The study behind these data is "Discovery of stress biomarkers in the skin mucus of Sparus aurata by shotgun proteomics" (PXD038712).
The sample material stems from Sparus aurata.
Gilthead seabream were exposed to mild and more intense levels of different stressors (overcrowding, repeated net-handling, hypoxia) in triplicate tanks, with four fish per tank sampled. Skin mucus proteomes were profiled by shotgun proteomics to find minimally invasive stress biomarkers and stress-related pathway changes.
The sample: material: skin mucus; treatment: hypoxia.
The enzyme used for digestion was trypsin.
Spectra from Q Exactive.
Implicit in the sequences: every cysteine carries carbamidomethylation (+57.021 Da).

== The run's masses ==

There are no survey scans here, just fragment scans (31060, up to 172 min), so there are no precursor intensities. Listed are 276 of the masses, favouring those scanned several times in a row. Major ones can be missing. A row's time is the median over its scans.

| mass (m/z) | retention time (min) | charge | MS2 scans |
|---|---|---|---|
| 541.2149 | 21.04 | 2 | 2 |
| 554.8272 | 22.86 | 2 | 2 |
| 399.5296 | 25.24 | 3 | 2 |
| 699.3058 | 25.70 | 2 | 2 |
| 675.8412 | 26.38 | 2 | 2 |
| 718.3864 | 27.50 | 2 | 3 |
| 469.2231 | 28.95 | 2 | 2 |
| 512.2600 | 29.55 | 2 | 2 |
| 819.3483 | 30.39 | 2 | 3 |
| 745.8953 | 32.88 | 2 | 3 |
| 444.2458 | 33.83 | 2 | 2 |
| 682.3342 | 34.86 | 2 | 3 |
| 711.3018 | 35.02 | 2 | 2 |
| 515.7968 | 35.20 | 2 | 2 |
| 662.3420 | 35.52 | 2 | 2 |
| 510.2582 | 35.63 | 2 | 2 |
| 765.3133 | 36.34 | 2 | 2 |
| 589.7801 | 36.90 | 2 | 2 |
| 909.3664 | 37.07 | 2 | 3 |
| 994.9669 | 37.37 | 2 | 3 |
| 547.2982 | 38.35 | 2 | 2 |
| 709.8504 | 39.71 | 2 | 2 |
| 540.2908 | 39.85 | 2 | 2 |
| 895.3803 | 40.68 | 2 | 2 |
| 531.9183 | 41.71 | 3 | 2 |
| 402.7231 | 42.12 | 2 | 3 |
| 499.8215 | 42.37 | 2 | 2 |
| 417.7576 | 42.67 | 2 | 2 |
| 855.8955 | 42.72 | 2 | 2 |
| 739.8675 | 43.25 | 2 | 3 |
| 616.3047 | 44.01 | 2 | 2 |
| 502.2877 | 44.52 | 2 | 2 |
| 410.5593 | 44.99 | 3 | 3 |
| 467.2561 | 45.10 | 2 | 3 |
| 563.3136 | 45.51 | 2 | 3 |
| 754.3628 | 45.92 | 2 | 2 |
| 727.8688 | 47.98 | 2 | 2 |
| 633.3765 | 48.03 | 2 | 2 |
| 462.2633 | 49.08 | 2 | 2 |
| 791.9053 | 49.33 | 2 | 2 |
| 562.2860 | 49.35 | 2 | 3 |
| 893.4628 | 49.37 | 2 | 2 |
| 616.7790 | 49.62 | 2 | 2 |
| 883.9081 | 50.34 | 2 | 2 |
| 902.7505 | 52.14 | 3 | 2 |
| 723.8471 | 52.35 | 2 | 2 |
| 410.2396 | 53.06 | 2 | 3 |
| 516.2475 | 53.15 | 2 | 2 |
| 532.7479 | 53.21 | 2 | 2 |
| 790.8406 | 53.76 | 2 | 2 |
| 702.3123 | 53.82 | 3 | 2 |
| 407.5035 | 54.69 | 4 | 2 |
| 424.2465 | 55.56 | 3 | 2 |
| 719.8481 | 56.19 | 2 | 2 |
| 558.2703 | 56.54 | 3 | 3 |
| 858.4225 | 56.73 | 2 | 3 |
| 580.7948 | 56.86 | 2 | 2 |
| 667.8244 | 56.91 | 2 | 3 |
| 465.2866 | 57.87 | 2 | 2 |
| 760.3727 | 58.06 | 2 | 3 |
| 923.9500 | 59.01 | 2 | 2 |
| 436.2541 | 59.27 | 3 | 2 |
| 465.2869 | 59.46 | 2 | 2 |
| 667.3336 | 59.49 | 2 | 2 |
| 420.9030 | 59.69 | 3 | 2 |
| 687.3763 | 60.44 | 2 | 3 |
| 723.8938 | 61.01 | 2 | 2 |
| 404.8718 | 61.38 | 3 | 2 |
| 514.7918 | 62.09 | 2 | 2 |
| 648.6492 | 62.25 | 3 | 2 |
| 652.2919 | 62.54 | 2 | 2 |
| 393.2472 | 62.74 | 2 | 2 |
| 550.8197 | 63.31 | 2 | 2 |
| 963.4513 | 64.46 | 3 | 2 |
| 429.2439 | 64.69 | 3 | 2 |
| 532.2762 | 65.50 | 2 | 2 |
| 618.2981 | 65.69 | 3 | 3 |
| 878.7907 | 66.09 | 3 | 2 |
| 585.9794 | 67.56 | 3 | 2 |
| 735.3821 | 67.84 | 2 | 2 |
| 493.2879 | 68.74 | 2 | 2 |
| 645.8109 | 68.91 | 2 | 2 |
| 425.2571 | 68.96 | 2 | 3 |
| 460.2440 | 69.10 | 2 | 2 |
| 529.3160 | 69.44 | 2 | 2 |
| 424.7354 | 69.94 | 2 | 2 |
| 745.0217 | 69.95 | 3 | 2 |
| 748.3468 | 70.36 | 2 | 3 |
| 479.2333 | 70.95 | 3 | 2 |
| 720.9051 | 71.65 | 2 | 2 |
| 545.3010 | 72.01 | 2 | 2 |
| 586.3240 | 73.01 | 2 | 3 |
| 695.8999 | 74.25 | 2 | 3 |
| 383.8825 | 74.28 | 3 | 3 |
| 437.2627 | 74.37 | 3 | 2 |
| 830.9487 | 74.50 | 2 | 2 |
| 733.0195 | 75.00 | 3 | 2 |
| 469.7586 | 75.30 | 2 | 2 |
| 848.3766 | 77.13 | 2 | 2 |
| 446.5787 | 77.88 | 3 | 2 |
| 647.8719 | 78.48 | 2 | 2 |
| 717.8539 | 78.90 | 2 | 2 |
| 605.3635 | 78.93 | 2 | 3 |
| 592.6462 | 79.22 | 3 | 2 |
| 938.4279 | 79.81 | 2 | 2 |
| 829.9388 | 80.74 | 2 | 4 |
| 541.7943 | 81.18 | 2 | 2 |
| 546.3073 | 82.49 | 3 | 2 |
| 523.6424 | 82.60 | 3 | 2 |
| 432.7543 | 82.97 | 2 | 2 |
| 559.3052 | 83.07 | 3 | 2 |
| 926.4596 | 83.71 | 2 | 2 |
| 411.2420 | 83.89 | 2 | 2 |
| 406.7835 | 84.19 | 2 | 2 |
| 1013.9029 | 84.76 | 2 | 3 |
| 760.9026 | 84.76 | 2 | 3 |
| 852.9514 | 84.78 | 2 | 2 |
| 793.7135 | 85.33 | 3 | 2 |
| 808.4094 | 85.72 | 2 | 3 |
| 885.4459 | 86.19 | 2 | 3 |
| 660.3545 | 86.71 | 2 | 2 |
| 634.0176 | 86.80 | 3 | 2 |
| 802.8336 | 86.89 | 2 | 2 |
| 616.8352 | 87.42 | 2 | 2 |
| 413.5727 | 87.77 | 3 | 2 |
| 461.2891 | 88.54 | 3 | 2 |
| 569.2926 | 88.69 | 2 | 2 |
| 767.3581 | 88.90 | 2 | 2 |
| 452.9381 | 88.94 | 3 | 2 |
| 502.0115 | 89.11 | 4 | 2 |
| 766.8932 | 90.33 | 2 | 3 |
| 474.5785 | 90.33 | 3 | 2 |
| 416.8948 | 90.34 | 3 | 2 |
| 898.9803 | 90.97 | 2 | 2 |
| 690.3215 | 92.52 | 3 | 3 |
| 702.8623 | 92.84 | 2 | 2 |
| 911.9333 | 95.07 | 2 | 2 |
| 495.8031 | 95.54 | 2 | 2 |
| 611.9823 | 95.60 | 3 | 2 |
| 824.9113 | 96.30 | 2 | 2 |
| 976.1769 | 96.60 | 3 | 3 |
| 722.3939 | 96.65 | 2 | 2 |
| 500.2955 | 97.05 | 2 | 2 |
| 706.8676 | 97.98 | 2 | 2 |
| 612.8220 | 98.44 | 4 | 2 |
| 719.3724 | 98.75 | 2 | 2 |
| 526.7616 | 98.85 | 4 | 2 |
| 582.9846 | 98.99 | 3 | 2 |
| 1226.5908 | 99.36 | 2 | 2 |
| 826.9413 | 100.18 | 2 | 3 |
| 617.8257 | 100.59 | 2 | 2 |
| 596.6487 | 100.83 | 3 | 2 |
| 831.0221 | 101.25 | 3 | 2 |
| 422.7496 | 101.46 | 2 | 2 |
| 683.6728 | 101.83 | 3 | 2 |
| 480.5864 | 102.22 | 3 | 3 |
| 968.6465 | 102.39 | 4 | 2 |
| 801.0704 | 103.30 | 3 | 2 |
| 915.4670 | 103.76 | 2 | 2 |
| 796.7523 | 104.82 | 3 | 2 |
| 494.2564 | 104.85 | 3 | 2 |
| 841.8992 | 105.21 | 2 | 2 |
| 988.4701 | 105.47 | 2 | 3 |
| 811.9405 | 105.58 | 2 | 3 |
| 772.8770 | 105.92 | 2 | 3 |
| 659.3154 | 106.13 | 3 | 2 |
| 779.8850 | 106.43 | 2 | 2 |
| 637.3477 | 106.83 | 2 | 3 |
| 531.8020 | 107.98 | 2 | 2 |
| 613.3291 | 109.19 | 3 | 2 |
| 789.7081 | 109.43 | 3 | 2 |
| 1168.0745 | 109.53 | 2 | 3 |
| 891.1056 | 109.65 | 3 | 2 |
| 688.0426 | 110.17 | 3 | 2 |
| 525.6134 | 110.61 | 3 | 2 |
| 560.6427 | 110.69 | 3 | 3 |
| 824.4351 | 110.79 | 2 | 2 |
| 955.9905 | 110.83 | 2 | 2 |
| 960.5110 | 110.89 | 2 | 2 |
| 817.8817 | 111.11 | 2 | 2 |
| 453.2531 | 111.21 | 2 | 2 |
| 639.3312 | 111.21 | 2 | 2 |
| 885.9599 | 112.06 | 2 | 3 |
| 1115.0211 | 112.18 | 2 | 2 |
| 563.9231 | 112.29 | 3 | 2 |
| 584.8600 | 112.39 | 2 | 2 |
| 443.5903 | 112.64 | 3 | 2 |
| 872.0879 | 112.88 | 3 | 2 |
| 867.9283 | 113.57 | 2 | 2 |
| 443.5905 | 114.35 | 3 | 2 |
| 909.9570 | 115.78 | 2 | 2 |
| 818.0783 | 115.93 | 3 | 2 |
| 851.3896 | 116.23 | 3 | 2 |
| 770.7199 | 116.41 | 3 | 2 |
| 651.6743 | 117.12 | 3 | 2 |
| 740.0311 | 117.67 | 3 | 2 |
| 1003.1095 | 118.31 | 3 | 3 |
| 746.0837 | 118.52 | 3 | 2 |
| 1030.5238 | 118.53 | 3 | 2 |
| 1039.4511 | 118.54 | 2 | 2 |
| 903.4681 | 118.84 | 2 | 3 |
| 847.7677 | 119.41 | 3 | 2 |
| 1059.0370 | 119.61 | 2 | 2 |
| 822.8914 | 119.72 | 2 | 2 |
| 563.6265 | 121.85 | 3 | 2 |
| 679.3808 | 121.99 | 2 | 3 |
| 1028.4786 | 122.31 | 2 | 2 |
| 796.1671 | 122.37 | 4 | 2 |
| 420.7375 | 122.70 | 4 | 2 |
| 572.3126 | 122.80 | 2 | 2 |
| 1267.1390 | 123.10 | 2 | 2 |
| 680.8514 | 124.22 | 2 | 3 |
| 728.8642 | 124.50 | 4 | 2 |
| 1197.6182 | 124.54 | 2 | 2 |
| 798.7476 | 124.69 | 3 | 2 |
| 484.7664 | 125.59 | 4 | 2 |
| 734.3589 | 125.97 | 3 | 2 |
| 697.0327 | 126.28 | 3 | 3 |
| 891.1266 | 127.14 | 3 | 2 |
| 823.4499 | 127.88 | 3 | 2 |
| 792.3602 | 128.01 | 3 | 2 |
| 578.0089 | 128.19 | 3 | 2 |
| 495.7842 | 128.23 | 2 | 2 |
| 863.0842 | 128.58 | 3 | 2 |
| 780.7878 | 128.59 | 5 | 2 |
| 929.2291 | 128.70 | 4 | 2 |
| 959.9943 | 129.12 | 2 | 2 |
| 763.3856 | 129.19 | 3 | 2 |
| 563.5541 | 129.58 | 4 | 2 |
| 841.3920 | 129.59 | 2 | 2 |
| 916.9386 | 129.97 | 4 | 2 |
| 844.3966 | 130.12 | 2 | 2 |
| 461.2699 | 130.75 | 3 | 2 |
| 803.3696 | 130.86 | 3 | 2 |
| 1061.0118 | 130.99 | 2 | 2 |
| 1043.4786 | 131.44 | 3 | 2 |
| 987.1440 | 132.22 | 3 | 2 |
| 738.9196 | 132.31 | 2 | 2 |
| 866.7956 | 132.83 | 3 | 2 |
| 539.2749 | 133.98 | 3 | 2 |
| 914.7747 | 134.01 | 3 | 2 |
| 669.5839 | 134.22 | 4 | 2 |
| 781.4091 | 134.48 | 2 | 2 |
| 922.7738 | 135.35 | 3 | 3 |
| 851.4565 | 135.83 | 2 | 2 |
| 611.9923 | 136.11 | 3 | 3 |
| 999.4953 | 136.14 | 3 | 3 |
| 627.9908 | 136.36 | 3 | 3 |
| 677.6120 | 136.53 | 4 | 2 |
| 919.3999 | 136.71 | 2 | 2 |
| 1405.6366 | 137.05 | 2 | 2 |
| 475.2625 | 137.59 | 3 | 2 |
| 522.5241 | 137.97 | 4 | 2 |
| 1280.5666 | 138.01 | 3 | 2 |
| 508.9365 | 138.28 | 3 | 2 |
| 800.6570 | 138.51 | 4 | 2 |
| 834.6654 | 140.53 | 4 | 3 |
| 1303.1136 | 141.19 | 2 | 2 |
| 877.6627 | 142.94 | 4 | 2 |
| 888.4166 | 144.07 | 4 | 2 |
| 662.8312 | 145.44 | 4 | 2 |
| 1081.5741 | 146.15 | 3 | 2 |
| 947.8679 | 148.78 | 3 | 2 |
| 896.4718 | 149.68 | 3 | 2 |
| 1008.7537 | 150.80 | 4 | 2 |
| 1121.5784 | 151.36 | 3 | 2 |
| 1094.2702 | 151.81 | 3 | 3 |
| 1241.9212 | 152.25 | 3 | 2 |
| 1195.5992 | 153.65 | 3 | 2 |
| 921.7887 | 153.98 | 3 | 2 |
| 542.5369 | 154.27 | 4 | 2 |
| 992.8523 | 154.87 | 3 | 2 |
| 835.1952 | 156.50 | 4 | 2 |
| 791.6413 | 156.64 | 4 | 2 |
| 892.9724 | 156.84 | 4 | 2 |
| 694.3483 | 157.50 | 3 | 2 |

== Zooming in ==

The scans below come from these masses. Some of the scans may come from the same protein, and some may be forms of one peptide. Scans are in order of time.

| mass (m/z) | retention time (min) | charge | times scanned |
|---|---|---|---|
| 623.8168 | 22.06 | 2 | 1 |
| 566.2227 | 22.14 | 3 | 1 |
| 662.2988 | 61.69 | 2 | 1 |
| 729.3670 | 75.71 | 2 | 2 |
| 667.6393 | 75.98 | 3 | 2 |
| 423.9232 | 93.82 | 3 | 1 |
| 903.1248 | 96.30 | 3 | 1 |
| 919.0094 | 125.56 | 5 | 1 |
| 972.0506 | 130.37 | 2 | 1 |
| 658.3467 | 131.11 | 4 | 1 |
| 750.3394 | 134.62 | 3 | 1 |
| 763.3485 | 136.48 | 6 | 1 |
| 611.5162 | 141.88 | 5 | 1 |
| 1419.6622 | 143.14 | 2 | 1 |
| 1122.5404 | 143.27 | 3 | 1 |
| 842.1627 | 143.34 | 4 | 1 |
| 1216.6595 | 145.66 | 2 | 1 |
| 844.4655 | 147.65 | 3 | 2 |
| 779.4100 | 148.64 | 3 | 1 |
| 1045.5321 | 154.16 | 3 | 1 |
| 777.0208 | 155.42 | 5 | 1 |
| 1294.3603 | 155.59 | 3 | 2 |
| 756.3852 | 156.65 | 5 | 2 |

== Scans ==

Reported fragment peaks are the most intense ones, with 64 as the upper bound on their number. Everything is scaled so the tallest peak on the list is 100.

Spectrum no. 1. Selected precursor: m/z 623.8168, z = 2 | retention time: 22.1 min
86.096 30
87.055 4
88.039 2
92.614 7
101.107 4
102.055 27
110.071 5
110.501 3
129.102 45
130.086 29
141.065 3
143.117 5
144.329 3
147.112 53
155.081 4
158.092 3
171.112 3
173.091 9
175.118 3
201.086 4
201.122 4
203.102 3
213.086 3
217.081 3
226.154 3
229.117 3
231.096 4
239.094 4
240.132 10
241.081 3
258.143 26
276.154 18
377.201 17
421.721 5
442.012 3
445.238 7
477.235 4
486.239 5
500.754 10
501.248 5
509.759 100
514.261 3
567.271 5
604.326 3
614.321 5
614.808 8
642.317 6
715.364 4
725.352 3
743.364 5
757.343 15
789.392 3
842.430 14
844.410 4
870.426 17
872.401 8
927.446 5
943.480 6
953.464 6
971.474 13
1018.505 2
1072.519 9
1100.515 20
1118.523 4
Fragment ions:
y1 +K: 147.112
y2 +E: 276.154
y3 +T: 377.201
y6 +GGI: 604.326
y8 2+ +RE: 445.238
y9 +E: 1018.505
y9 2+: 509.759
y10 2+ +D: 567.271
b2 +LD: 229.117
b4 +ER: 514.261
b7 +EGG: 757.343
b8 +I: 870.426
b9 +T: 971.474
b9 2+: 486.239
b10 +E: 1100.515
y1-H2O: 129.102
y1-NH3: 130.086
y2-H2O: 258.143
y7-H2O: 715.364
y9-H2O 2+: 500.754
y9-NH3 2+: 501.248
b9-H2O: 953.464
b9-H2O 2+: 477.235
a2: 201.122
a8: 842.430
a9: 943.480
a10: 1072.519
prec-H2O 2+: 614.808
int(GI-CO): 143.117
int(GI): 171.112
int(TE-CO): 203.102
int(TE-H2O): 213.086
int(TE): 231.096
immonium L/I: 86.096
immonium D: 88.039
immonium K: 101.107
immonium E: 102.055
Best candidate: LDEREGGITEK (confidence 99%)

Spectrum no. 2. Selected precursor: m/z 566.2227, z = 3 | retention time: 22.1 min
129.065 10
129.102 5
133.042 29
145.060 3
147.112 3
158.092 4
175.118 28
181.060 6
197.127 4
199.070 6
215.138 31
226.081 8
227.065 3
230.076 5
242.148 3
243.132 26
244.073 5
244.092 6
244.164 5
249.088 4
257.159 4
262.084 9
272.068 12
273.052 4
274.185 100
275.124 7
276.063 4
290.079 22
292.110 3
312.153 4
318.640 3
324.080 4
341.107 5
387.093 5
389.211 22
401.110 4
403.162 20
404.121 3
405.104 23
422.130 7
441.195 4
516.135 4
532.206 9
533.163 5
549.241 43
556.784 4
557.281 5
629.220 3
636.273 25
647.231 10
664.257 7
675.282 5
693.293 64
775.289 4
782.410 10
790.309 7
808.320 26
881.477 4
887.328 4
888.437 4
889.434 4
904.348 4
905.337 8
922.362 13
Fragment ions:
y1 +R: 175.118
y2 +V: 274.185
y3 +D: 389.211
y4 +C: 549.241
y4 2+: 275.124
y5 +S: 636.273
y5 2+: 318.640
y6 +G: 693.293
y7 +D: 808.320
y8 +N: 922.362
b2 +IE: 243.132
b3 +C: 403.162
b4 +E: 532.206
b5 +D: 647.231
b6 +Q: 775.289
y1-NH3: 158.092
y2-NH3: 257.159
y6-H2O: 675.282
y7-H2O: 790.309
y8-H2O: 904.348
y8-NH3: 905.337
b5-H2O: 629.220
a2: 215.138
int(GS): 145.060
int(ND): 230.076
int(DQ): 244.092
int(EC-CO): 262.084
int(EC-H2O): 272.068
int(CD): 276.063
int(EC): 290.079
int(CED-H2O): 387.093
int(CED): 405.104
int(CEDQ): 533.163
immonium C(cam): 133.042
Best candidate: IECEDQNDGSCDVR (confidence 99%)

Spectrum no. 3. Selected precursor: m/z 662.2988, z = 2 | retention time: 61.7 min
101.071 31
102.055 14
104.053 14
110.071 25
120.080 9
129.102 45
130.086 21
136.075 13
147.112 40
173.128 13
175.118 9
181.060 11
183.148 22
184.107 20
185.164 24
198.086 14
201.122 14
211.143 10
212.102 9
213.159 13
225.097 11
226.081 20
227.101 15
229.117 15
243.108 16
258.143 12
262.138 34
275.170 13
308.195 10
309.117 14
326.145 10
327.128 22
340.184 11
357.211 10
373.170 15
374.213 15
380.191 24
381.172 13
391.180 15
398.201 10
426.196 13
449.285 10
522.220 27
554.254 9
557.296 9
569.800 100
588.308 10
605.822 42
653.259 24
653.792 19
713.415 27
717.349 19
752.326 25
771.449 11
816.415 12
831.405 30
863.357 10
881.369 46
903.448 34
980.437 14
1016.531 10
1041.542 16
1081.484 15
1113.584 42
Fragment ions:
y1 +K: 147.112
y2 +D: 262.138
y3 +E: 391.180
y4 +M: 522.220
y5 +M: 653.259
y6 +V: 752.326
y7 +E: 881.369
y8 +V: 980.437
y9 +T: 1081.484
b2 +QN: 243.108
y1-H2O: 129.102
y1-NH3: 130.086
y3-H2O: 373.170
y7-H2O: 863.357
b2-H2O: 225.097
b2-NH3: 226.081
b3-H2O: 326.145
b3-NH3: 327.128
b4-NH3: 426.196
b5-H2O: 554.254
a1: 101.071
immonium E: 102.055
immonium M: 104.053
Best candidate: QNTVEVMMEDK (confidence 99%)

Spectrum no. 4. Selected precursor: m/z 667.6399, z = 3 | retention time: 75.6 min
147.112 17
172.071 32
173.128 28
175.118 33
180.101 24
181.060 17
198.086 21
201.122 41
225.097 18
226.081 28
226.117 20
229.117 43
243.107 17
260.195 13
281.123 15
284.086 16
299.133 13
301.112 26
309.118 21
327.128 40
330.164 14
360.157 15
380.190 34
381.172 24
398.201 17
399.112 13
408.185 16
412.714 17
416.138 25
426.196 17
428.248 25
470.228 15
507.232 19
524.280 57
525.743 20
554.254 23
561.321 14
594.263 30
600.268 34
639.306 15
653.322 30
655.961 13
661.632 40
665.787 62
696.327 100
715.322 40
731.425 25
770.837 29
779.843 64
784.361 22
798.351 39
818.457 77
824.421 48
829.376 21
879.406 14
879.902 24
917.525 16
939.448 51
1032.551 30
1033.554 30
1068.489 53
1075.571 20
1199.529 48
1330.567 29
Relative to scan 3, this peptide measures about 677.31 Da heavier. Shared peaks include scan 3's b2. Moved by the same mass: scan 3's y1 to 824.421 (y7 here), y2 to 939.448 (y8 here), y3 to 1068.489 (y9 here), y4 to 1199.529 (y10 here), y5 to 1330.567 (y11 here).
Fragment ions:
y1 +R: 175.118
y4 +SVY: 524.280
y5 +D: 639.306
y6 +G: 696.327
y7 +K: 824.421
y7 2+: 412.714
y8 +D: 939.448
y8 2+: 470.228
y9 +E: 1068.489
y10 +M: 1199.529
y10 2+: 600.268
y11 +M: 1330.567
y11 2+: 665.787
y12 2+ +V: 715.322
y13 2+ +E: 779.843
y14 2+ +V: 829.376
y15 2+ +T: 879.902
b2 +QN: 243.107
y9-H2O 2+: 525.743
y13-H2O 2+: 770.837
b2-H2O: 225.097
b2-NH3: 226.081
b3-NH3: 327.128
b4-NH3: 426.196
b5-H2O: 554.254
b6-H2O: 653.322
b7-H2O: 784.361
prec-H2O 3+: 661.632
int(TV-CO): 173.128
int(TV): 201.122
int(VE): 229.117
int(TVE): 330.164
int(EVM): 360.157
Best candidate: QNTVEVMMEDKGDSVYR (confidence 99%)
Probable second peptide in the scan: NGEDVSGLTAELK, 2+, precursor 666.84. Ions: y1 147.112, b2 172.071, y2 260.195, b3 301.112, b4 416.138, y5 561.321, y7 731.425, y8 818.457, y9 917.525, y10 1032.551

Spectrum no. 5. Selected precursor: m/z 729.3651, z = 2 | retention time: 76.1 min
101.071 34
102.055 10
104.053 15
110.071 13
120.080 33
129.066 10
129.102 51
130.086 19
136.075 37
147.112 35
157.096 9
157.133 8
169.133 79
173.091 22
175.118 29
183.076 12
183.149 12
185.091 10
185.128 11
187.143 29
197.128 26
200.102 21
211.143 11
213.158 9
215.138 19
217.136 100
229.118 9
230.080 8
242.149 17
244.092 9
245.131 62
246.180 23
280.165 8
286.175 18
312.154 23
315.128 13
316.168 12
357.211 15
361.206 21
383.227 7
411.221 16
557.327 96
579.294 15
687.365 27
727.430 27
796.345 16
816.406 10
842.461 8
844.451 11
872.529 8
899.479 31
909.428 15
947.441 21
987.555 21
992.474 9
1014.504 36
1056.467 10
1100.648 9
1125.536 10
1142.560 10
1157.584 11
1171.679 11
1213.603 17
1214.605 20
Fragment ions:
y1 +K: 147.112
y2 +V: 246.180
y3 +D: 361.206
y5 +PV: 557.327
y7 +GL: 727.430
y8 +D: 842.461
y9 +G: 899.479
y10 +D: 1014.504
y11 +Q: 1142.560
y12 +A: 1213.603
b2 +IM: 245.131
b3 +A: 316.168
y1-H2O: 129.102
y1-NH3: 130.086
y11-NH3: 1125.536
a2: 217.136
int(PVD): 312.154
int(AQD): 315.128
int(PVDV): 411.221
immonium Q: 101.071
immonium M: 104.053
y12 M+1: 1214.605
Best candidate: IMAQDGDGLPVDVK (confidence 90%)

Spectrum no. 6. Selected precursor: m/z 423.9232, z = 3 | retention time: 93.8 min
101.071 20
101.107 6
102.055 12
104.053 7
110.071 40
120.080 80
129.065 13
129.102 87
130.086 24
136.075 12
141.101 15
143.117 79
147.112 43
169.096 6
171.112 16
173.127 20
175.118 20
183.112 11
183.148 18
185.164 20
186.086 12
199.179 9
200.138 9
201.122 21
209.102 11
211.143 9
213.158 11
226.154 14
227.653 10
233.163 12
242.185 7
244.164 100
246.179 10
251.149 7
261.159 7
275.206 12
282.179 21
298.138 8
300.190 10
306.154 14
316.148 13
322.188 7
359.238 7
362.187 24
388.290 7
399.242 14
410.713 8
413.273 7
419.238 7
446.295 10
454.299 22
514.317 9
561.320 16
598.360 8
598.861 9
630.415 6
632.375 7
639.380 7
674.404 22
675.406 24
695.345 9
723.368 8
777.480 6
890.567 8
Fragment ions:
y1 +K: 147.112
y2 +P: 244.164
y4 +PI: 454.299
y4 2+: 227.653
y6 +GQ: 639.380
b2 +VT: 201.122
b3 +V: 300.190
b4 +L: 413.273
y1-H2O: 129.102
y1-NH3: 130.086
y2-H2O: 226.154
b2-H2O: 183.112
b3-H2O: 282.179
a2: 173.127
immonium Q: 101.071
immonium K: 101.107
immonium F: 120.080
Best candidate: VTVLFAGQPIPK (confidence 99%)
Probable second peptide in the scan: APAHLFEIIKK, 3+, precursor 422.92. Ions: b2 169.096, y2 275.206, y3 388.290, y5 630.415, y6 777.480, y7 890.567

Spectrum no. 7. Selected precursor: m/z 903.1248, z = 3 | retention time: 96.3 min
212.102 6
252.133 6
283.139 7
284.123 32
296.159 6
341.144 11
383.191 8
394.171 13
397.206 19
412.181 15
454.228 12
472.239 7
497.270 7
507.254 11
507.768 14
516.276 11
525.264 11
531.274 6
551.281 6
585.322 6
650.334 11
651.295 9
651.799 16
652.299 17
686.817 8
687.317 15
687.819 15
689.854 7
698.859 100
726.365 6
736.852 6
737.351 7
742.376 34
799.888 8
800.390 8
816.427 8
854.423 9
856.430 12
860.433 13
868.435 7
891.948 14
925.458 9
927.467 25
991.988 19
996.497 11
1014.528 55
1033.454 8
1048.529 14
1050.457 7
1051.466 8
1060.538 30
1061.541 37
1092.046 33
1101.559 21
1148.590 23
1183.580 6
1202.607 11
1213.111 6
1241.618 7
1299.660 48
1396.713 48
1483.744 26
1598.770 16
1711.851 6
Fragment ions:
y6: 516.276
y9 +GSR: 816.427
y11 +PT: 1014.528
y11 2+: 507.768
y12 +S: 1101.559
y12 2+: 551.281
y13 +T: 1202.607
y14 +P: 1299.660
y14 2+: 650.334
y15 +P: 1396.713
y15 2+: 698.859
y16 +S: 1483.744
y16 2+: 742.376
y17 +D: 1598.770
y17 2+: 799.888
y18 +L: 1711.851
y18 2+: 856.430
y19 2+ +A: 891.948
y20 2+ +A: 927.467
y21 2+ +E: 991.988
y22 2+ +L: 1048.529
y23 2+ +S: 1092.046
y24 2+ +L: 1148.590
y25 2+ +E: 1213.111
y26 2+ +G: 1241.618
y27 3+ +P: 860.433
b4: 283.139
b5 +E: 412.181
b6 +L: 525.264
b9 +SLE: 854.423
b10 +A: 925.458
b11 +A: 996.497
y15-H2O 2+: 689.854
b5-H2O: 394.171
b6-H2O: 507.254
a6: 497.270
int(GPG): 212.102
int(PGE): 284.123
int(PPT): 296.159
int(GPGE): 341.144
int(SPPT): 383.191
int(PGEL): 397.206
y17 2+ M+1: 800.390
Best candidate: AGPGELSLEAALDSPPTSPTGSRPGSGAK (confidence 99%)

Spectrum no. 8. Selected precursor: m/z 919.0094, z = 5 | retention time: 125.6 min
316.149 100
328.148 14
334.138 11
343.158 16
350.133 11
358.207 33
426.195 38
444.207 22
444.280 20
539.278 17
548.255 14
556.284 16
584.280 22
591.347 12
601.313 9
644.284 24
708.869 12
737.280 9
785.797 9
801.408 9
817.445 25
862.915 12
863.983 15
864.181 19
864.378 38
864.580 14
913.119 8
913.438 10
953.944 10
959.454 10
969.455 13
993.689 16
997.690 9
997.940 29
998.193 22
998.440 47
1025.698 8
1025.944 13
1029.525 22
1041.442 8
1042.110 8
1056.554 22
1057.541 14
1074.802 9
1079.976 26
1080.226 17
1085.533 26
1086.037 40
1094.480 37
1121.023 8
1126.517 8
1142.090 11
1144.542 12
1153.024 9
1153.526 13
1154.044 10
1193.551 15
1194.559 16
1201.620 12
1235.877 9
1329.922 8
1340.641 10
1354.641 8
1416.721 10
Fragment ions:
y3 +PNK: 358.207
y10: 1094.480
y11 +V: 1193.551
y35 3+: 1329.922
y20-H2O 2+: 1121.023
y11 M+1: 1194.559
Best candidate: YLPTEPGEYAIHVTCDEEDIEHSPFM(+15.99)AHIVPDNHASDPNK (confidence 60%); else anything else (confidence 40%)
Probable second peptide in the scan: AFDLHPPFAVEEQKDPDPEFPTVK, 3+, precursor 918.46. Ions: b3 334.138, y4 444.280, b5 584.280, y5 591.347, y7 817.445, y9 1029.525

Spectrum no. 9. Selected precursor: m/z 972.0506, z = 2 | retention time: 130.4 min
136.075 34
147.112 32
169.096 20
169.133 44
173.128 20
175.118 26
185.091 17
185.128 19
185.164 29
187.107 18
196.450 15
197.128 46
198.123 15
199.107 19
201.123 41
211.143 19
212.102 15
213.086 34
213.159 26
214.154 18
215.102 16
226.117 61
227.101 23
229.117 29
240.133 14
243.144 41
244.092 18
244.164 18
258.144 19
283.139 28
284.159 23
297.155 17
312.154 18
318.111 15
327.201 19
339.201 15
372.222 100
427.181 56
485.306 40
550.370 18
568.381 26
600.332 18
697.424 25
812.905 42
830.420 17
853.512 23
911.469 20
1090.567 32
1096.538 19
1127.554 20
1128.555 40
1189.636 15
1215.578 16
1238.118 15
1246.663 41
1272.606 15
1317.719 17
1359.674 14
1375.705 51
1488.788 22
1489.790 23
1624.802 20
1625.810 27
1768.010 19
Fragment ions:
y1 +K: 147.112
y3 +PQ: 372.222
y4 +L: 485.306
y5 +D: 600.332
y9: 1090.567
y10 +V: 1189.636
y11 +G: 1246.663
y12 +E: 1375.705
y13 +L: 1488.788
b2 +VL: 213.159
b3 +N: 327.201
b5 +KL: 568.381
b6 +E: 697.424
b8 +GV: 853.512
y2-NH3: 258.144
b5-H2O: 550.370
a2: 185.164
int(LPQ): 339.201
y13 M+1: 1489.790
Best candidate: VLNKLEGVTFEIDLPQK (confidence 99%)

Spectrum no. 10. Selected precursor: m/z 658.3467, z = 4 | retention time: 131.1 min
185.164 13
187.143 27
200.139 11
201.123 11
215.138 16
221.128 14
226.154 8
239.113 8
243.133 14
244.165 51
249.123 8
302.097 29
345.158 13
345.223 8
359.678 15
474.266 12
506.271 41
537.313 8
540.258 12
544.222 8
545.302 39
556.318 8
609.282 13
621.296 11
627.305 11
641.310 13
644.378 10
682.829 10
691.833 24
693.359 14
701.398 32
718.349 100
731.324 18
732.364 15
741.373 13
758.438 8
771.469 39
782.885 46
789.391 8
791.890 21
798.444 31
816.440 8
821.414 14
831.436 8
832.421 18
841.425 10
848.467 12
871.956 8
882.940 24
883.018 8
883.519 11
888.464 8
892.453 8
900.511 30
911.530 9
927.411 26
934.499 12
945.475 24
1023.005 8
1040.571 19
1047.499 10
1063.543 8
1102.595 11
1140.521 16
Fragment ions:
y2 +PK: 244.165
y6: 644.378
y7 +G: 701.398
y8 +F: 848.467
b9: 1047.499
b11 2+ +PH: 641.310
b12 2+ +T: 691.833
b13 2+ +V: 741.373
b14 2+ +T: 791.890
b15 2+ +V: 841.425
y2-H2O: 226.154
y8-NH3: 831.436
b12-H2O 2+: 682.829
b13-H2O 2+: 732.364
b14-H2O 2+: 782.885
b15-H2O 2+: 832.421
b16-H2O 2+: 882.940
int(GGMV): 345.158
Best candidate: CTYRPIQAGPHTVTVTFGGMVIPK (confidence 90%)
Probable second peptide in the scan: HTAMVSWGGVNIPDSPFR, 3+, precursor 657.66. Ions: b2 239.113, y4 506.271, b5 540.258, y5 621.296, y6 718.349, b9 927.411, y8 945.475, b11 1140.521

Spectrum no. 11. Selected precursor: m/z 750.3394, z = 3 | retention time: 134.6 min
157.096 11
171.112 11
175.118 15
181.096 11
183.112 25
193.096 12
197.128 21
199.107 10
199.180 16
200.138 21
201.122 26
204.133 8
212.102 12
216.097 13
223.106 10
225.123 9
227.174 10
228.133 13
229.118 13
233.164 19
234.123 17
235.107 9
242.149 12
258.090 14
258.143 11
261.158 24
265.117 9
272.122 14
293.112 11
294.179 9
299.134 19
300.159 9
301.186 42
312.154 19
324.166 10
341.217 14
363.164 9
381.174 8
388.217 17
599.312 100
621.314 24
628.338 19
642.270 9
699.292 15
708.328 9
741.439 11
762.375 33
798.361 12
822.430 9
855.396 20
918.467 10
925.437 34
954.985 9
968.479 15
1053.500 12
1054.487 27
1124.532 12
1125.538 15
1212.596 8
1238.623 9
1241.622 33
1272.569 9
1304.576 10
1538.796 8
Fragment ions:
y2 +GK: 204.133
y3 +P: 301.186
y4 +S: 388.217
y6 +PN: 599.312
y6 2+: 300.159
y7 +Y: 762.375
y8 +Y: 925.437
y9 +E: 1054.487
y11 +SY: 1304.576
b2 +(-17.03)-QI: 225.123
b3 +S: 312.154
b6 +SQD: 642.270
b7 +G: 699.292
b8 +V: 798.361
b4-H2O: 381.174
a2: 197.128
int(DGV): 272.122
int(PNS): 299.134
Best candidate: (-17.03)-QISSQDGVFSYEYYPNSPGK (confidence 99%)

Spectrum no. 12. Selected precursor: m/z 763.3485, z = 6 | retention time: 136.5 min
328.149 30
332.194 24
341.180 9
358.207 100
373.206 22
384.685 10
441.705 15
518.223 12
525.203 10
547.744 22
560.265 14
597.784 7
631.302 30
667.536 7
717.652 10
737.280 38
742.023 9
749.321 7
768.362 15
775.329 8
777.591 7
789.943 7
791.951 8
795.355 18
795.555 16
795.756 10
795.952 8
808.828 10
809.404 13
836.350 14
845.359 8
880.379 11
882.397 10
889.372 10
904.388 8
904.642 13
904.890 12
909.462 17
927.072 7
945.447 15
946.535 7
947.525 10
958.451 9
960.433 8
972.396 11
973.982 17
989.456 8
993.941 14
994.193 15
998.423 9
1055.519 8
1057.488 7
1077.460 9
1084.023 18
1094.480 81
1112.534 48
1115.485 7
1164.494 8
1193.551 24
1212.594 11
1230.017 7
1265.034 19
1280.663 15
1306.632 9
Fragment ions:
y3 +PNK: 358.207
y5 +SD: 560.265
y6 +A: 631.302
y7 +H: 768.362
y7 2+: 384.685
y8 +N: 882.397
y8 2+: 441.705
y10 +PD: 1094.480
y10 2+: 547.744
y11 +V: 1193.551
y12 +I: 1306.632
y17 2+: 945.447
y19 2+ +HS: 1057.488
y3-NH3: 341.180
y10-NH3: 1077.460
int(PTE): 328.149
int(PGEYA): 518.223
Best candidate: YLPTEPGEYAIHVTCDEEDIEHSPFMAHIVPDNHASDPNK (confidence 90%)

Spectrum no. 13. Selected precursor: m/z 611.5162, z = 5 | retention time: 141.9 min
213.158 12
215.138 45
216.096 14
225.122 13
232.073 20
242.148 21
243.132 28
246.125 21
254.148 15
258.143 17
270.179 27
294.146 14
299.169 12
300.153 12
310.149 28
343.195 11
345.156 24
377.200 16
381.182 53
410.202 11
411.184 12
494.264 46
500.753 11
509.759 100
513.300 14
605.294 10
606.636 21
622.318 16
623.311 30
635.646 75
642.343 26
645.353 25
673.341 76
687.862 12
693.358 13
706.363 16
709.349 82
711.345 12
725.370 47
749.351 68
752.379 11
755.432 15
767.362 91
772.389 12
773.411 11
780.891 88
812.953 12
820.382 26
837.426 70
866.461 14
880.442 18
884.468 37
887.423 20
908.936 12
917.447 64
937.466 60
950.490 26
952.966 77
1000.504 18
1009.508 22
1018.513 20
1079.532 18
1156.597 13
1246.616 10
Compared with scan 1, the neutral mass is about 1806.93 Da heavier. Shared peaks include scan 1's y3, y9 and y9 2+.
Fragment ions:
y3 +TEK: 377.200
y9: 1018.513
y9 2+: 509.759
y11 +LD: 1246.616
y12 2+ +K: 687.862
y13 2+ +E: 752.379
y14 2+ +G: 780.891
y15 2+ +I: 837.426
y16 2+ +C: 917.447
y17 2+ +A: 952.966
y17 3+: 635.646
y18 2+ +I: 1009.508
y18 3+: 673.341
y19 3+ +V: 706.363
y20 3+ +G: 725.370
b3 +TAH: 310.149
b4 +A: 381.182
b5 +L: 494.264
b6 +E: 623.311
b8 +SG: 767.362
b9 +L: 880.442
b10 +G: 937.466
y2-H2O: 258.143
y9-H2O: 1000.504
y9-H2O 2+: 500.753
y16-NH3 2+: 908.936
b6-H2O: 605.294
b8-H2O: 749.351
int(VI): 213.158
int(IT): 215.138
int(LE-H2O): 225.122
int(AC): 232.073
int(LE): 243.132
int(LGV): 270.179
int(IGE): 300.153
int(IAC): 345.156
Best candidate: TAHALESGLGVIACIGEKLDEREGGITEK (confidence 99%)

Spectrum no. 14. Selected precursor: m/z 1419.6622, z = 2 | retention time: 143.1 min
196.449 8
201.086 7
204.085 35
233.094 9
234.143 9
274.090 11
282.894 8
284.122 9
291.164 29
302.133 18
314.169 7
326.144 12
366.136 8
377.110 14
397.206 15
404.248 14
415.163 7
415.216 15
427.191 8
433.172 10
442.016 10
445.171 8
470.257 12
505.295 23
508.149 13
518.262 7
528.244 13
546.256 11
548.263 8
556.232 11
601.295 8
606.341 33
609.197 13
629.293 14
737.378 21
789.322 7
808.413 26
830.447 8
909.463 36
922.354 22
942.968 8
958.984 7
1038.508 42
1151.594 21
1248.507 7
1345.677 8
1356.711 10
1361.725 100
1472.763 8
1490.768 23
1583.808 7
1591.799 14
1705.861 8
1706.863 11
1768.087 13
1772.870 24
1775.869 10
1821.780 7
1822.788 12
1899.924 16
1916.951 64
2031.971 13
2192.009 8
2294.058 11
Fragment ions:
y2 +SK: 234.143
y3 +G: 291.164
y4 +L: 404.248
y5 +T: 505.295
y6 +T: 606.341
y7 +M: 737.378
y8 +A: 808.413
y9 +T: 909.463
y10 +E: 1038.508
y11 +I: 1151.594
y13 +PL: 1361.725
y14 +E: 1490.768
y16 +NT: 1705.861
y18 +PN: 1916.951
y18 2+: 958.984
y19 +D: 2031.971
y20 +C: 2192.009
b3 +IAE: 314.169
b4 +T: 415.216
b5 +M: 546.256
b8 +TCD: 922.354
y14-H2O: 1472.763
y18-NH3: 1899.924
b4-H2O: 397.206
b5-H2O: 528.244
b6-H2O: 629.293
b7-H2O: 789.322
a5: 518.262
int(AE): 201.086
int(TM): 233.094
int(AET-H2O): 284.122
int(AET): 302.133
int(PNN): 326.144
int(TCD): 377.110
int(PNNT): 427.191
int(AETM): 433.172
int(MTCD): 508.149
int(PNNTE): 556.232
y16 M+1: 1706.863
Best candidate: IAETMTCDPNNTEPLIETAMTTLGSK (confidence 99%)

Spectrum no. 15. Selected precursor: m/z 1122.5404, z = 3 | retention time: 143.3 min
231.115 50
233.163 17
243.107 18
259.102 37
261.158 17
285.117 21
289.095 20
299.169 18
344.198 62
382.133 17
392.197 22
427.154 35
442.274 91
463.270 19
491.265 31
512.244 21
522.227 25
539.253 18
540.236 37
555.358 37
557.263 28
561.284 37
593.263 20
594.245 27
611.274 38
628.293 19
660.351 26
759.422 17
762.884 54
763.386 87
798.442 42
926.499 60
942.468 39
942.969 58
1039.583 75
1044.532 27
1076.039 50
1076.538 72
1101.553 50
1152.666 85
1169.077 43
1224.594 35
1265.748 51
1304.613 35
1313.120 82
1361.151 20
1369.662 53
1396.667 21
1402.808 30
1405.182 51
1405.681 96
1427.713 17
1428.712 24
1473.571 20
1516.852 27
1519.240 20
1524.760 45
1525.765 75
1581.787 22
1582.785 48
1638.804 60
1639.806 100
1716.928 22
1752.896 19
Fragment ions:
y4: 442.274
y5 +L: 555.358
y7 +NE: 798.442
y8 +Q: 926.499
y9 +L: 1039.583
y10 +L: 1152.666
y11 +L: 1265.748
y12 +H: 1402.808
y13 +N: 1516.852
y15 +EA: 1716.928
y19 2+: 1076.039
y20 2+ +W: 1169.077
y22 2+ +CQ: 1313.120
y23 2+ +I: 1369.662
y24 2+ +A: 1405.182
y28 2+: 1582.785
y29 2+ +N: 1639.806
b3 +SNG: 259.102
b6 +ANL: 557.263
y21-NH3 2+: 1224.594
y22-NH3 2+: 1304.613
y23-NH3 2+: 1361.151
y24-NH3 2+: 1396.667
b5-NH3: 427.154
b6-H2O: 539.253
b6-NH3: 540.236
b7-NH3: 611.274
int(QN): 243.107
int(CQ): 289.095
int(ANL): 299.169
y19 2+ M+1: 1076.538
y24 2+ M+1: 1405.681
Best candidate: SNGANLAICQWGFDDEANHLLLQNELPAVR (confidence 90%)

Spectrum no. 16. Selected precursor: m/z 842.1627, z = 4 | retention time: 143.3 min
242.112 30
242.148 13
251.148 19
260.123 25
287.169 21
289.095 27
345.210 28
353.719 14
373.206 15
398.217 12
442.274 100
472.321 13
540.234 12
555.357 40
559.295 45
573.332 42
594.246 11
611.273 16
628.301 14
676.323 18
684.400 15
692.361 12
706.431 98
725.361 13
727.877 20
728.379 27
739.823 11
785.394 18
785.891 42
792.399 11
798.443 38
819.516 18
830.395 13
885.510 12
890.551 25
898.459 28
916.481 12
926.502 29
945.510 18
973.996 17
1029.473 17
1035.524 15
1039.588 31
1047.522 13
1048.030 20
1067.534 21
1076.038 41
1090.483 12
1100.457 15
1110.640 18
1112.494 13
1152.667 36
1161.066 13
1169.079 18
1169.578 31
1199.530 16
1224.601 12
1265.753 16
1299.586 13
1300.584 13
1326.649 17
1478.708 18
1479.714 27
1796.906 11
The same neutral mass as scan 15, in a different charge state and at about the same time. Recurring here: scan 15's y5, y7, y8, y9, y10, y11, y19 2+ and y20 2+.
Fragment ions:
y4: 442.274
y5 +L: 555.357
y6 +E: 684.400
y7 +N: 798.443
y8 +Q: 926.502
y9 +L: 1039.588
y10 +L: 1152.667
y11 +L: 1265.753
y16 2+: 916.481
y17 2+ +D: 973.996
y18 2+ +F: 1047.522
y19 2+ +G: 1076.038
y20 2+ +W: 1169.079
b7: 628.301
b10 +ICQ: 1029.473
y19-NH3 2+: 1067.534
y21-NH3 2+: 1224.601
b6-NH3: 540.234
b7-NH3: 611.273
y18 2+ M+1: 1048.030
y20 2+ M+1: 1169.578
Best candidate: SNGANLAICQWGFDDEANHLLLQNELPAVR (confidence 90%)

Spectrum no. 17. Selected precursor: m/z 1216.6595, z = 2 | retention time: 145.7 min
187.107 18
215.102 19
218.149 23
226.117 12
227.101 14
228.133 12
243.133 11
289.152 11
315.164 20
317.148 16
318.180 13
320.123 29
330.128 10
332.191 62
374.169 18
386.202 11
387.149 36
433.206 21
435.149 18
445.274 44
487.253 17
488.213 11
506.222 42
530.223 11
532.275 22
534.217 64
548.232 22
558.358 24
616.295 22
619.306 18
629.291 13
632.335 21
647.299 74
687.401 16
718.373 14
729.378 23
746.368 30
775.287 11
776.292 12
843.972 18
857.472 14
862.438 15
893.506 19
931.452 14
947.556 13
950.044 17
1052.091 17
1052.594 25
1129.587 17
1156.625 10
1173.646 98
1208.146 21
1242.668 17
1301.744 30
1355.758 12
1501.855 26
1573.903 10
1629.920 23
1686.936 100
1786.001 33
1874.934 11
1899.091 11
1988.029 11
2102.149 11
Fragment ions:
y2 +AK: 218.149
y3 +N: 332.191
y4 +I: 445.274
y5 +I: 558.358
y6 +E: 687.401
y8 +FI: 947.556
y10 +PE: 1173.646
y11 +K: 1301.744
y13 +SL: 1501.855
y15 +GA: 1629.920
y16 +G: 1686.936
y16 2+: 843.972
y17 +V: 1786.001
y17 2+: 893.506
y18 +L: 1899.091
y18 2+: 950.044
y20 2+ +GF: 1052.091
b2 +DV: 215.102
b3 +D: 330.128
b4 +G: 387.149
b5 +F: 534.217
b6 +L: 647.299
b7 +V: 746.368
b10 +GGA: 931.452
b18: 1874.934
b19 +I: 1988.029
y3-NH3: 315.164
y10-NH3: 1156.625
b6-H2O: 629.291
a2: 187.107
a5: 506.222
a6: 619.306
a7: 718.373
prec-NH3 2+: 1208.146
int(PE): 227.101
int(IN): 228.133
int(IE): 243.133
int(GFL): 318.180
int(DGF): 320.123
int(PEF): 374.169
int(DGFL): 433.206
int(PEFI): 487.253
int(PEFIE): 616.295
int(PEFIEI): 729.378
y20 2+ M+1: 1052.594
Best candidate: DVDGFLVGGASLKPEFIEIINAK (confidence 99%)

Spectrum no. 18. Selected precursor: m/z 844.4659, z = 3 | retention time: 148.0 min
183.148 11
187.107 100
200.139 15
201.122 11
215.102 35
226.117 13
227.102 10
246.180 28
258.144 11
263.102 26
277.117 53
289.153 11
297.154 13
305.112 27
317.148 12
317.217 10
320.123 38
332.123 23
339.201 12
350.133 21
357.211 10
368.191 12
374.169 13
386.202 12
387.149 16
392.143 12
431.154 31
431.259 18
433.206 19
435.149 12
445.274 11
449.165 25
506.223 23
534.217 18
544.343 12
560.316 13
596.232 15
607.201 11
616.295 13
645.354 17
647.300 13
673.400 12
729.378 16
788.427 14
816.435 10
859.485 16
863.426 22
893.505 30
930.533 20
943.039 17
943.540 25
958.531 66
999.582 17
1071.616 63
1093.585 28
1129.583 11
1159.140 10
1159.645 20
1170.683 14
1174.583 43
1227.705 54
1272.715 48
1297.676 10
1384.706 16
Against scan 17, the neutral mass is about 99.07 Da heavier. Shared peaks include that scan's b2, b4, b5 and b6. Shifted by that mass, divided by the ion's charge: that scan's y2 to 317.217 (y3 here), y3 to 431.259 (y4 here), y4 to 544.343 (y5 here), y10 to 1272.715 (y11 here), y16 2+ to 893.505 (y17 2+ here).
Fragment ions:
y2 +KV: 246.180
y3 +A: 317.217
y4 +N: 431.259
y5 +I: 544.343
y11: 1272.715
y17 2+: 893.505
y18 2+ +V: 943.039
y19 2+ +L: 999.582
y22 2+ +DGF: 1159.140
b2 +DV: 215.102
b4 +DG: 387.149
b5 +F: 534.217
b6 +L: 647.300
a2: 187.107
a5: 506.223
int(DGF): 320.123
int(PEF): 374.169
int(DGFL): 433.206
int(PEFIE): 616.295
int(PEFIEI): 729.378
y18 2+ M+1: 943.540
y22 2+ M+1: 1159.645
Best candidate: DVDGFLVGGASLKPEFIEIINAKV (confidence 90%)

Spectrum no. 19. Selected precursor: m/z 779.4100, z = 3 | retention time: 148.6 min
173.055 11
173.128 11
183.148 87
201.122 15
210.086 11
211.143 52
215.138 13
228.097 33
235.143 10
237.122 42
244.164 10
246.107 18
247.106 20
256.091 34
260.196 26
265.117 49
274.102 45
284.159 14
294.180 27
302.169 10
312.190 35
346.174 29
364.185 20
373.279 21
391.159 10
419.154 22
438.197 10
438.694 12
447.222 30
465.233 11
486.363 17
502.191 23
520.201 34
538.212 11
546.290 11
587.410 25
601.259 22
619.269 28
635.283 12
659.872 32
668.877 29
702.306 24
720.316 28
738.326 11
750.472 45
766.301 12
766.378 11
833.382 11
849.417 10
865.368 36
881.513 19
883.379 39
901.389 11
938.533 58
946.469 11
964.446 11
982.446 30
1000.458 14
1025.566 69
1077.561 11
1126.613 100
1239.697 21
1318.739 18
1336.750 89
Fragment ions:
y2 +LK: 260.196
y3 +L: 373.279
y4 +L: 486.363
y5 +T: 587.410
y6 +Y: 750.472
y7 +M: 881.513
y8 +G: 938.533
y9 +S: 1025.566
y10 +T: 1126.613
y11 +L: 1239.697
y12 +P: 1336.750
y12 2+: 668.877
b2 +DG: 173.055
b3 +T: 274.102
b5 +YT: 538.212
b7 +VT: 738.326
b8 +Y: 901.389
b9 +V: 1000.458
y12-H2O: 1318.739
y12-H2O 2+: 659.872
b3-H2O: 256.091
b4-H2O: 419.154
b5-H2O: 520.201
b6-H2O: 619.269
b7-H2O: 720.316
b8-H2O: 883.379
b9-H2O: 982.446
a3: 246.107
int(TV-CO): 173.128
int(PL-CO): 183.148
int(TV): 201.122
int(PL): 211.143
int(LT): 215.138
int(TY-CO): 237.122
int(TY-H2O): 247.106
int(TY): 265.117
int(TVT-H2O): 284.159
int(PLT-H2O): 294.180
int(TVT): 302.169
int(PLT): 312.190
int(YTV-H2O): 346.174
int(YTV): 364.185
int(TYTV): 465.233
Best candidate: DGTYTVTYVPLTSGMYTLLLK (confidence 99%)

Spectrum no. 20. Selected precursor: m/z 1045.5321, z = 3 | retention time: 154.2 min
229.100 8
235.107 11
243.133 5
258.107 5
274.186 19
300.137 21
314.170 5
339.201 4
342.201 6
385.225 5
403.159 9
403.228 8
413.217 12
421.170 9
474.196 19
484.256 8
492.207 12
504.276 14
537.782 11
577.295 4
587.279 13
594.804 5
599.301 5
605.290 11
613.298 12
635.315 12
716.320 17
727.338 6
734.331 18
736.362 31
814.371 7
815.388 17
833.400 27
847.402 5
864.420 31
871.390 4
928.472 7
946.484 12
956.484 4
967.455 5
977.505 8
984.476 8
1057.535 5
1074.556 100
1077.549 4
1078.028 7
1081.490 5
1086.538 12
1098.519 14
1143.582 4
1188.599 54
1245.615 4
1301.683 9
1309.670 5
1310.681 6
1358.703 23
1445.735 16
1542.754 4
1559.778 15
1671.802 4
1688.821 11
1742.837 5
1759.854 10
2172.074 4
Fragment ions:
y2 +VR: 274.186
y3 +E: 403.228
y4 +T: 504.276
y5 +M: 635.315
y6 +T: 736.362
y7 +Q: 864.420
y8 +I: 977.505
y9 +P: 1074.556
y9 2+: 537.782
y10 +N: 1188.599
y10 2+: 594.804
y11 +L: 1301.683
y12 +G: 1358.703
y14 +NS: 1559.778
y16 +AE: 1759.854
b2 +SF: 235.107
b4 +AD: 421.170
b5 +A: 492.207
b6 +L: 605.290
b7 +E: 734.331
b8 +V: 833.400
b9 +I: 946.484
b14: 1445.735
b16 +EN: 1688.821
y7-NH3: 847.402
y9-NH3: 1057.535
y14-NH3: 1542.754
y16-NH3: 1742.837
b4-H2O: 403.159
b5-H2O: 474.196
b6-H2O: 587.279
b7-H2O: 716.320
b8-H2O: 815.388
b9-H2O: 928.472
a6: 577.295
int(LE): 243.133
int(ADA): 258.107
int(ALE): 314.170
int(PIQ): 339.201
int(LEV): 342.201
Best candidate: SFADALEVIPM(+15.99)ALAENSGLNPIQTMTEVR with an M+1 precursor (confidence 85%); else anything else (confidence 15%)

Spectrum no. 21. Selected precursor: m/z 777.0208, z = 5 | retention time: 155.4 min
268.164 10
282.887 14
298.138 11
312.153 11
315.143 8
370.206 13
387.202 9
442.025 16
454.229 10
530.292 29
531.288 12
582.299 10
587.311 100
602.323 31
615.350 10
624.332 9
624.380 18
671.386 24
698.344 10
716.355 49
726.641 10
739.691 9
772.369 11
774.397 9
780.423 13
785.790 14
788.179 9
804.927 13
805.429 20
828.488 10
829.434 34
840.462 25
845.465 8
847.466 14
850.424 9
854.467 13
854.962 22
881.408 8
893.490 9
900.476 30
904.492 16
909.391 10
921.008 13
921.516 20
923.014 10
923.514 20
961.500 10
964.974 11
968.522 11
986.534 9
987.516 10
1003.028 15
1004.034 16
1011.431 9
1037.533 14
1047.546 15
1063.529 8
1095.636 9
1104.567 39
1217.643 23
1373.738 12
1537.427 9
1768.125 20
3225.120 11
Fragment ions:
y5: 530.292
y6 +G: 587.311
y7 +E: 716.355
y8 +I: 829.434
y9 +A: 900.476
y10 +F: 1047.546
y11 +G: 1104.567
y12 +L: 1217.643
y14 +GV: 1373.738
b3 +AWG: 315.143
b6 +PGL: 582.299
b11: 1037.533
b17 2+: 804.927
b18 2+ +V: 854.467
b20 2+ +VE: 968.522
y7-H2O: 698.344
b18-H2O 2+: 845.465
b21-H2O 2+: 1003.028
int(PGL): 268.164
int(PAAF): 387.202
int(PGLEG): 454.229
b17 2+ M+1: 805.429
b18 2+ M+1: 854.962
Best candidate: AWGPGLEGGIVGKPAAFVVESIGTDVGVLGFAIEGPSQAK (confidence 90%)

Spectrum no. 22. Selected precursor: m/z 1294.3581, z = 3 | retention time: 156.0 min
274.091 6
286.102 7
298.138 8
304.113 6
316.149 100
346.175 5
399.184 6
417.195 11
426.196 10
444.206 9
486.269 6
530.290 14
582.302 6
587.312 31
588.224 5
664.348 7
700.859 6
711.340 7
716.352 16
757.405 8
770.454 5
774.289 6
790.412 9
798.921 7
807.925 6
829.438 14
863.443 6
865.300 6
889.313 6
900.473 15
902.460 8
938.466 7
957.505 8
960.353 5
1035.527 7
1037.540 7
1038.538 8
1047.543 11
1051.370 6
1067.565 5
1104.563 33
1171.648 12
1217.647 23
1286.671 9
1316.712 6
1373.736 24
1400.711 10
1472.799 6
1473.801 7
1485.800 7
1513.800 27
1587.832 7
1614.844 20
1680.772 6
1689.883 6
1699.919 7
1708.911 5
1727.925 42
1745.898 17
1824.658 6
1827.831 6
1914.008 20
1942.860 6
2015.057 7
Same neutral mass as scan 21, in a different charge state. Shared peaks include scan 21's y6, y7, y8, y9, y10, y11, y12 and y14.
Fragment ions:
y5: 530.290
y6 +G: 587.312
y7 +E: 716.352
y8 +I: 829.438
y9 +A: 900.473
y10 +F: 1047.543
y11 +G: 1104.563
y12 +L: 1217.647
y13 +V: 1316.712
y14 +G: 1373.736
y15 +V: 1472.799
y16 +D: 1587.832
y18 +GT: 1745.898
b6: 582.302
b7 +E: 711.340
b10 +GGI: 938.466
b11 +V: 1037.540
int(VES-H2O): 298.138
int(VES): 316.149
int(PAAFV): 486.269
b11 M+1: 1038.538
y15 M+1: 1473.801
Best candidate: AWGPGLEGGIVGKPAAFVVESIGTDVGVLGFAIEGPSQAK (confidence 90%)
Probable second peptide in the scan: LSYVALDFEQEMQTAAQSSTLEK, 2+, precursor 1295.13. Ions: y6 664.348, y8 863.443, y10 1035.527, y15 1680.772, y16 1827.831, y17 1942.860

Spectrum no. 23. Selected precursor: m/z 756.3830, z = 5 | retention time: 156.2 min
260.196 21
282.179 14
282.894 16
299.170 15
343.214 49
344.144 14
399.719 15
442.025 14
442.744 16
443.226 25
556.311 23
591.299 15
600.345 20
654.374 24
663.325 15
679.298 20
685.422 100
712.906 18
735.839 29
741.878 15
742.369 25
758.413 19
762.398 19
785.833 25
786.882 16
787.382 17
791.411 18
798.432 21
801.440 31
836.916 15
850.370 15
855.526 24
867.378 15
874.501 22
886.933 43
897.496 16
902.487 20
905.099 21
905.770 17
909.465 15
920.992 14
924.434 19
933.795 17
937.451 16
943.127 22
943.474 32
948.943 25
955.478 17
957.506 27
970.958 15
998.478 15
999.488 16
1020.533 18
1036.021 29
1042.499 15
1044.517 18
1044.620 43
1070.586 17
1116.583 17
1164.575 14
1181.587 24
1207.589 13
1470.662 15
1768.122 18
Fragment ions:
y2 +LK: 260.196
y9: 1044.517
y10 +H: 1181.587
y10 2+: 591.299
y13 2+ +YLD: 786.882
y15 2+ +TV: 886.933
y16 2+ +I: 943.474
y18 2+ +GQ: 1036.021
y22 2+: 1207.589
b6: 654.374
b7 +F: 801.440
b8 +T: 902.487
b10 +VD: 1116.583
b8-H2O 2+: 442.744
int(GQI): 299.170
y13 2+ M+1: 787.382
Best candidate: VMRPAVFTVDTFSAGQGQITVYLDHPDGTREELK (confidence 90%)

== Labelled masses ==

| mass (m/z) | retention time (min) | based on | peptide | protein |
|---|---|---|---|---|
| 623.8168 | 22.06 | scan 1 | LDEREGGITEK | TPI1 |
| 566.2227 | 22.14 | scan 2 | IECEDQNDGSCDVR | FLNB |
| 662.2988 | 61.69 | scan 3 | QNTVEVMMEDK | FLNB |
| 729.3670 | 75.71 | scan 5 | IMAQDGDGLPVDVK | FLNB |
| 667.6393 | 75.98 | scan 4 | QNTVEVMMEDKGDSVYR | FLNB |
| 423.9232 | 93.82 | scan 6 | VTVLFAGQPIPK | FLNB |
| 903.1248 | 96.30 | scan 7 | AGPGELSLEAALDSPPTSPTGSRPGSGAK | a variant or close relative of FLNB |
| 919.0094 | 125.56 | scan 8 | YLPTEPGEYAIHVTCDEEDIEHSPFM(+15.99)AHIVPDNHASDPNK (uncertain) | FLNB, if the peptide is right |
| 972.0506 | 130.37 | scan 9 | VLNKLEGVTFEIDLPQK | atox1 |
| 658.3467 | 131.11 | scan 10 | CTYRPIQAGPHTVTVTFGGMVIPK | FLNB |
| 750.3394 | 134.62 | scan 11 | (-17.03)-QISSQDGVFSYEYYPNSPGK | FLNB |
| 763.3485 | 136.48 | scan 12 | YLPTEPGEYAIHVTCDEEDIEHSPFMAHIVPDNHASDPNK | FLNB |
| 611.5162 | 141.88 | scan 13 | TAHALESGLGVIACIGEKLDEREGGITEK | TPI1 |
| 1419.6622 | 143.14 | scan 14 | IAETMTCDPNNTEPLIETAMTTLGSK | CCT5 |
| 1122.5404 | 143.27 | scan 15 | SNGANLAICQWGFDDEANHLLLQNELPAVR | CCT5 |
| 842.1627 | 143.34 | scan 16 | SNGANLAICQWGFDDEANHLLLQNELPAVR | CCT5 |
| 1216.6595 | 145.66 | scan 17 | DVDGFLVGGASLKPEFIEIINAK | TPI1 |
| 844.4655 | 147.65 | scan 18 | DVDGFLVGGASLKPEFIEIINAKV | TPI1 |
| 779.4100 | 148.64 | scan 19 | DGTYTVTYVPLTSGMYTLLLK | a variant or close relative of FLNB |
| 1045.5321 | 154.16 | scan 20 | SFADALEVIPM(+15.99)ALAENSGLNPIQTMTEVR with an M+1 precursor | CCT5 |
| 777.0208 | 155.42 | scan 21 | AWGPGLEGGIVGKPAAFVVESIGTDVGVLGFAIEGPSQAK | FLNB |
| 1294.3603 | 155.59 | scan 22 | AWGPGLEGGIVGKPAAFVVESIGTDVGVLGFAIEGPSQAK | FLNB |
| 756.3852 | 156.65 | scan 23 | VMRPAVFTVDTFSAGQGQITVYLDHPDGTREELK | FLNB |

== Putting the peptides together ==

- Scans 1, 13, 17 and 18: 4 peptides of Triosephosphate isomerase (TPI1, A0A671Y7U2). These scans cover residues 103-131 and 215-238 of its 238 residues.
- Scans 2, 3, 4, 5, 6, 7, 10, 11, 12, 19, 21, 22 and 23: 12 peptides of Filamin B (FLNB, A0A671XU40) or of its close relatives. Scan 8 may belong here too.
- Scans 14, 15, 16 and 20: 3 peptides of T-complex protein 1 subunit epsilon (CCT5, A0A671XH78). These scans cover residues 151-176, 294-323 and 450-478 of its 541 residues.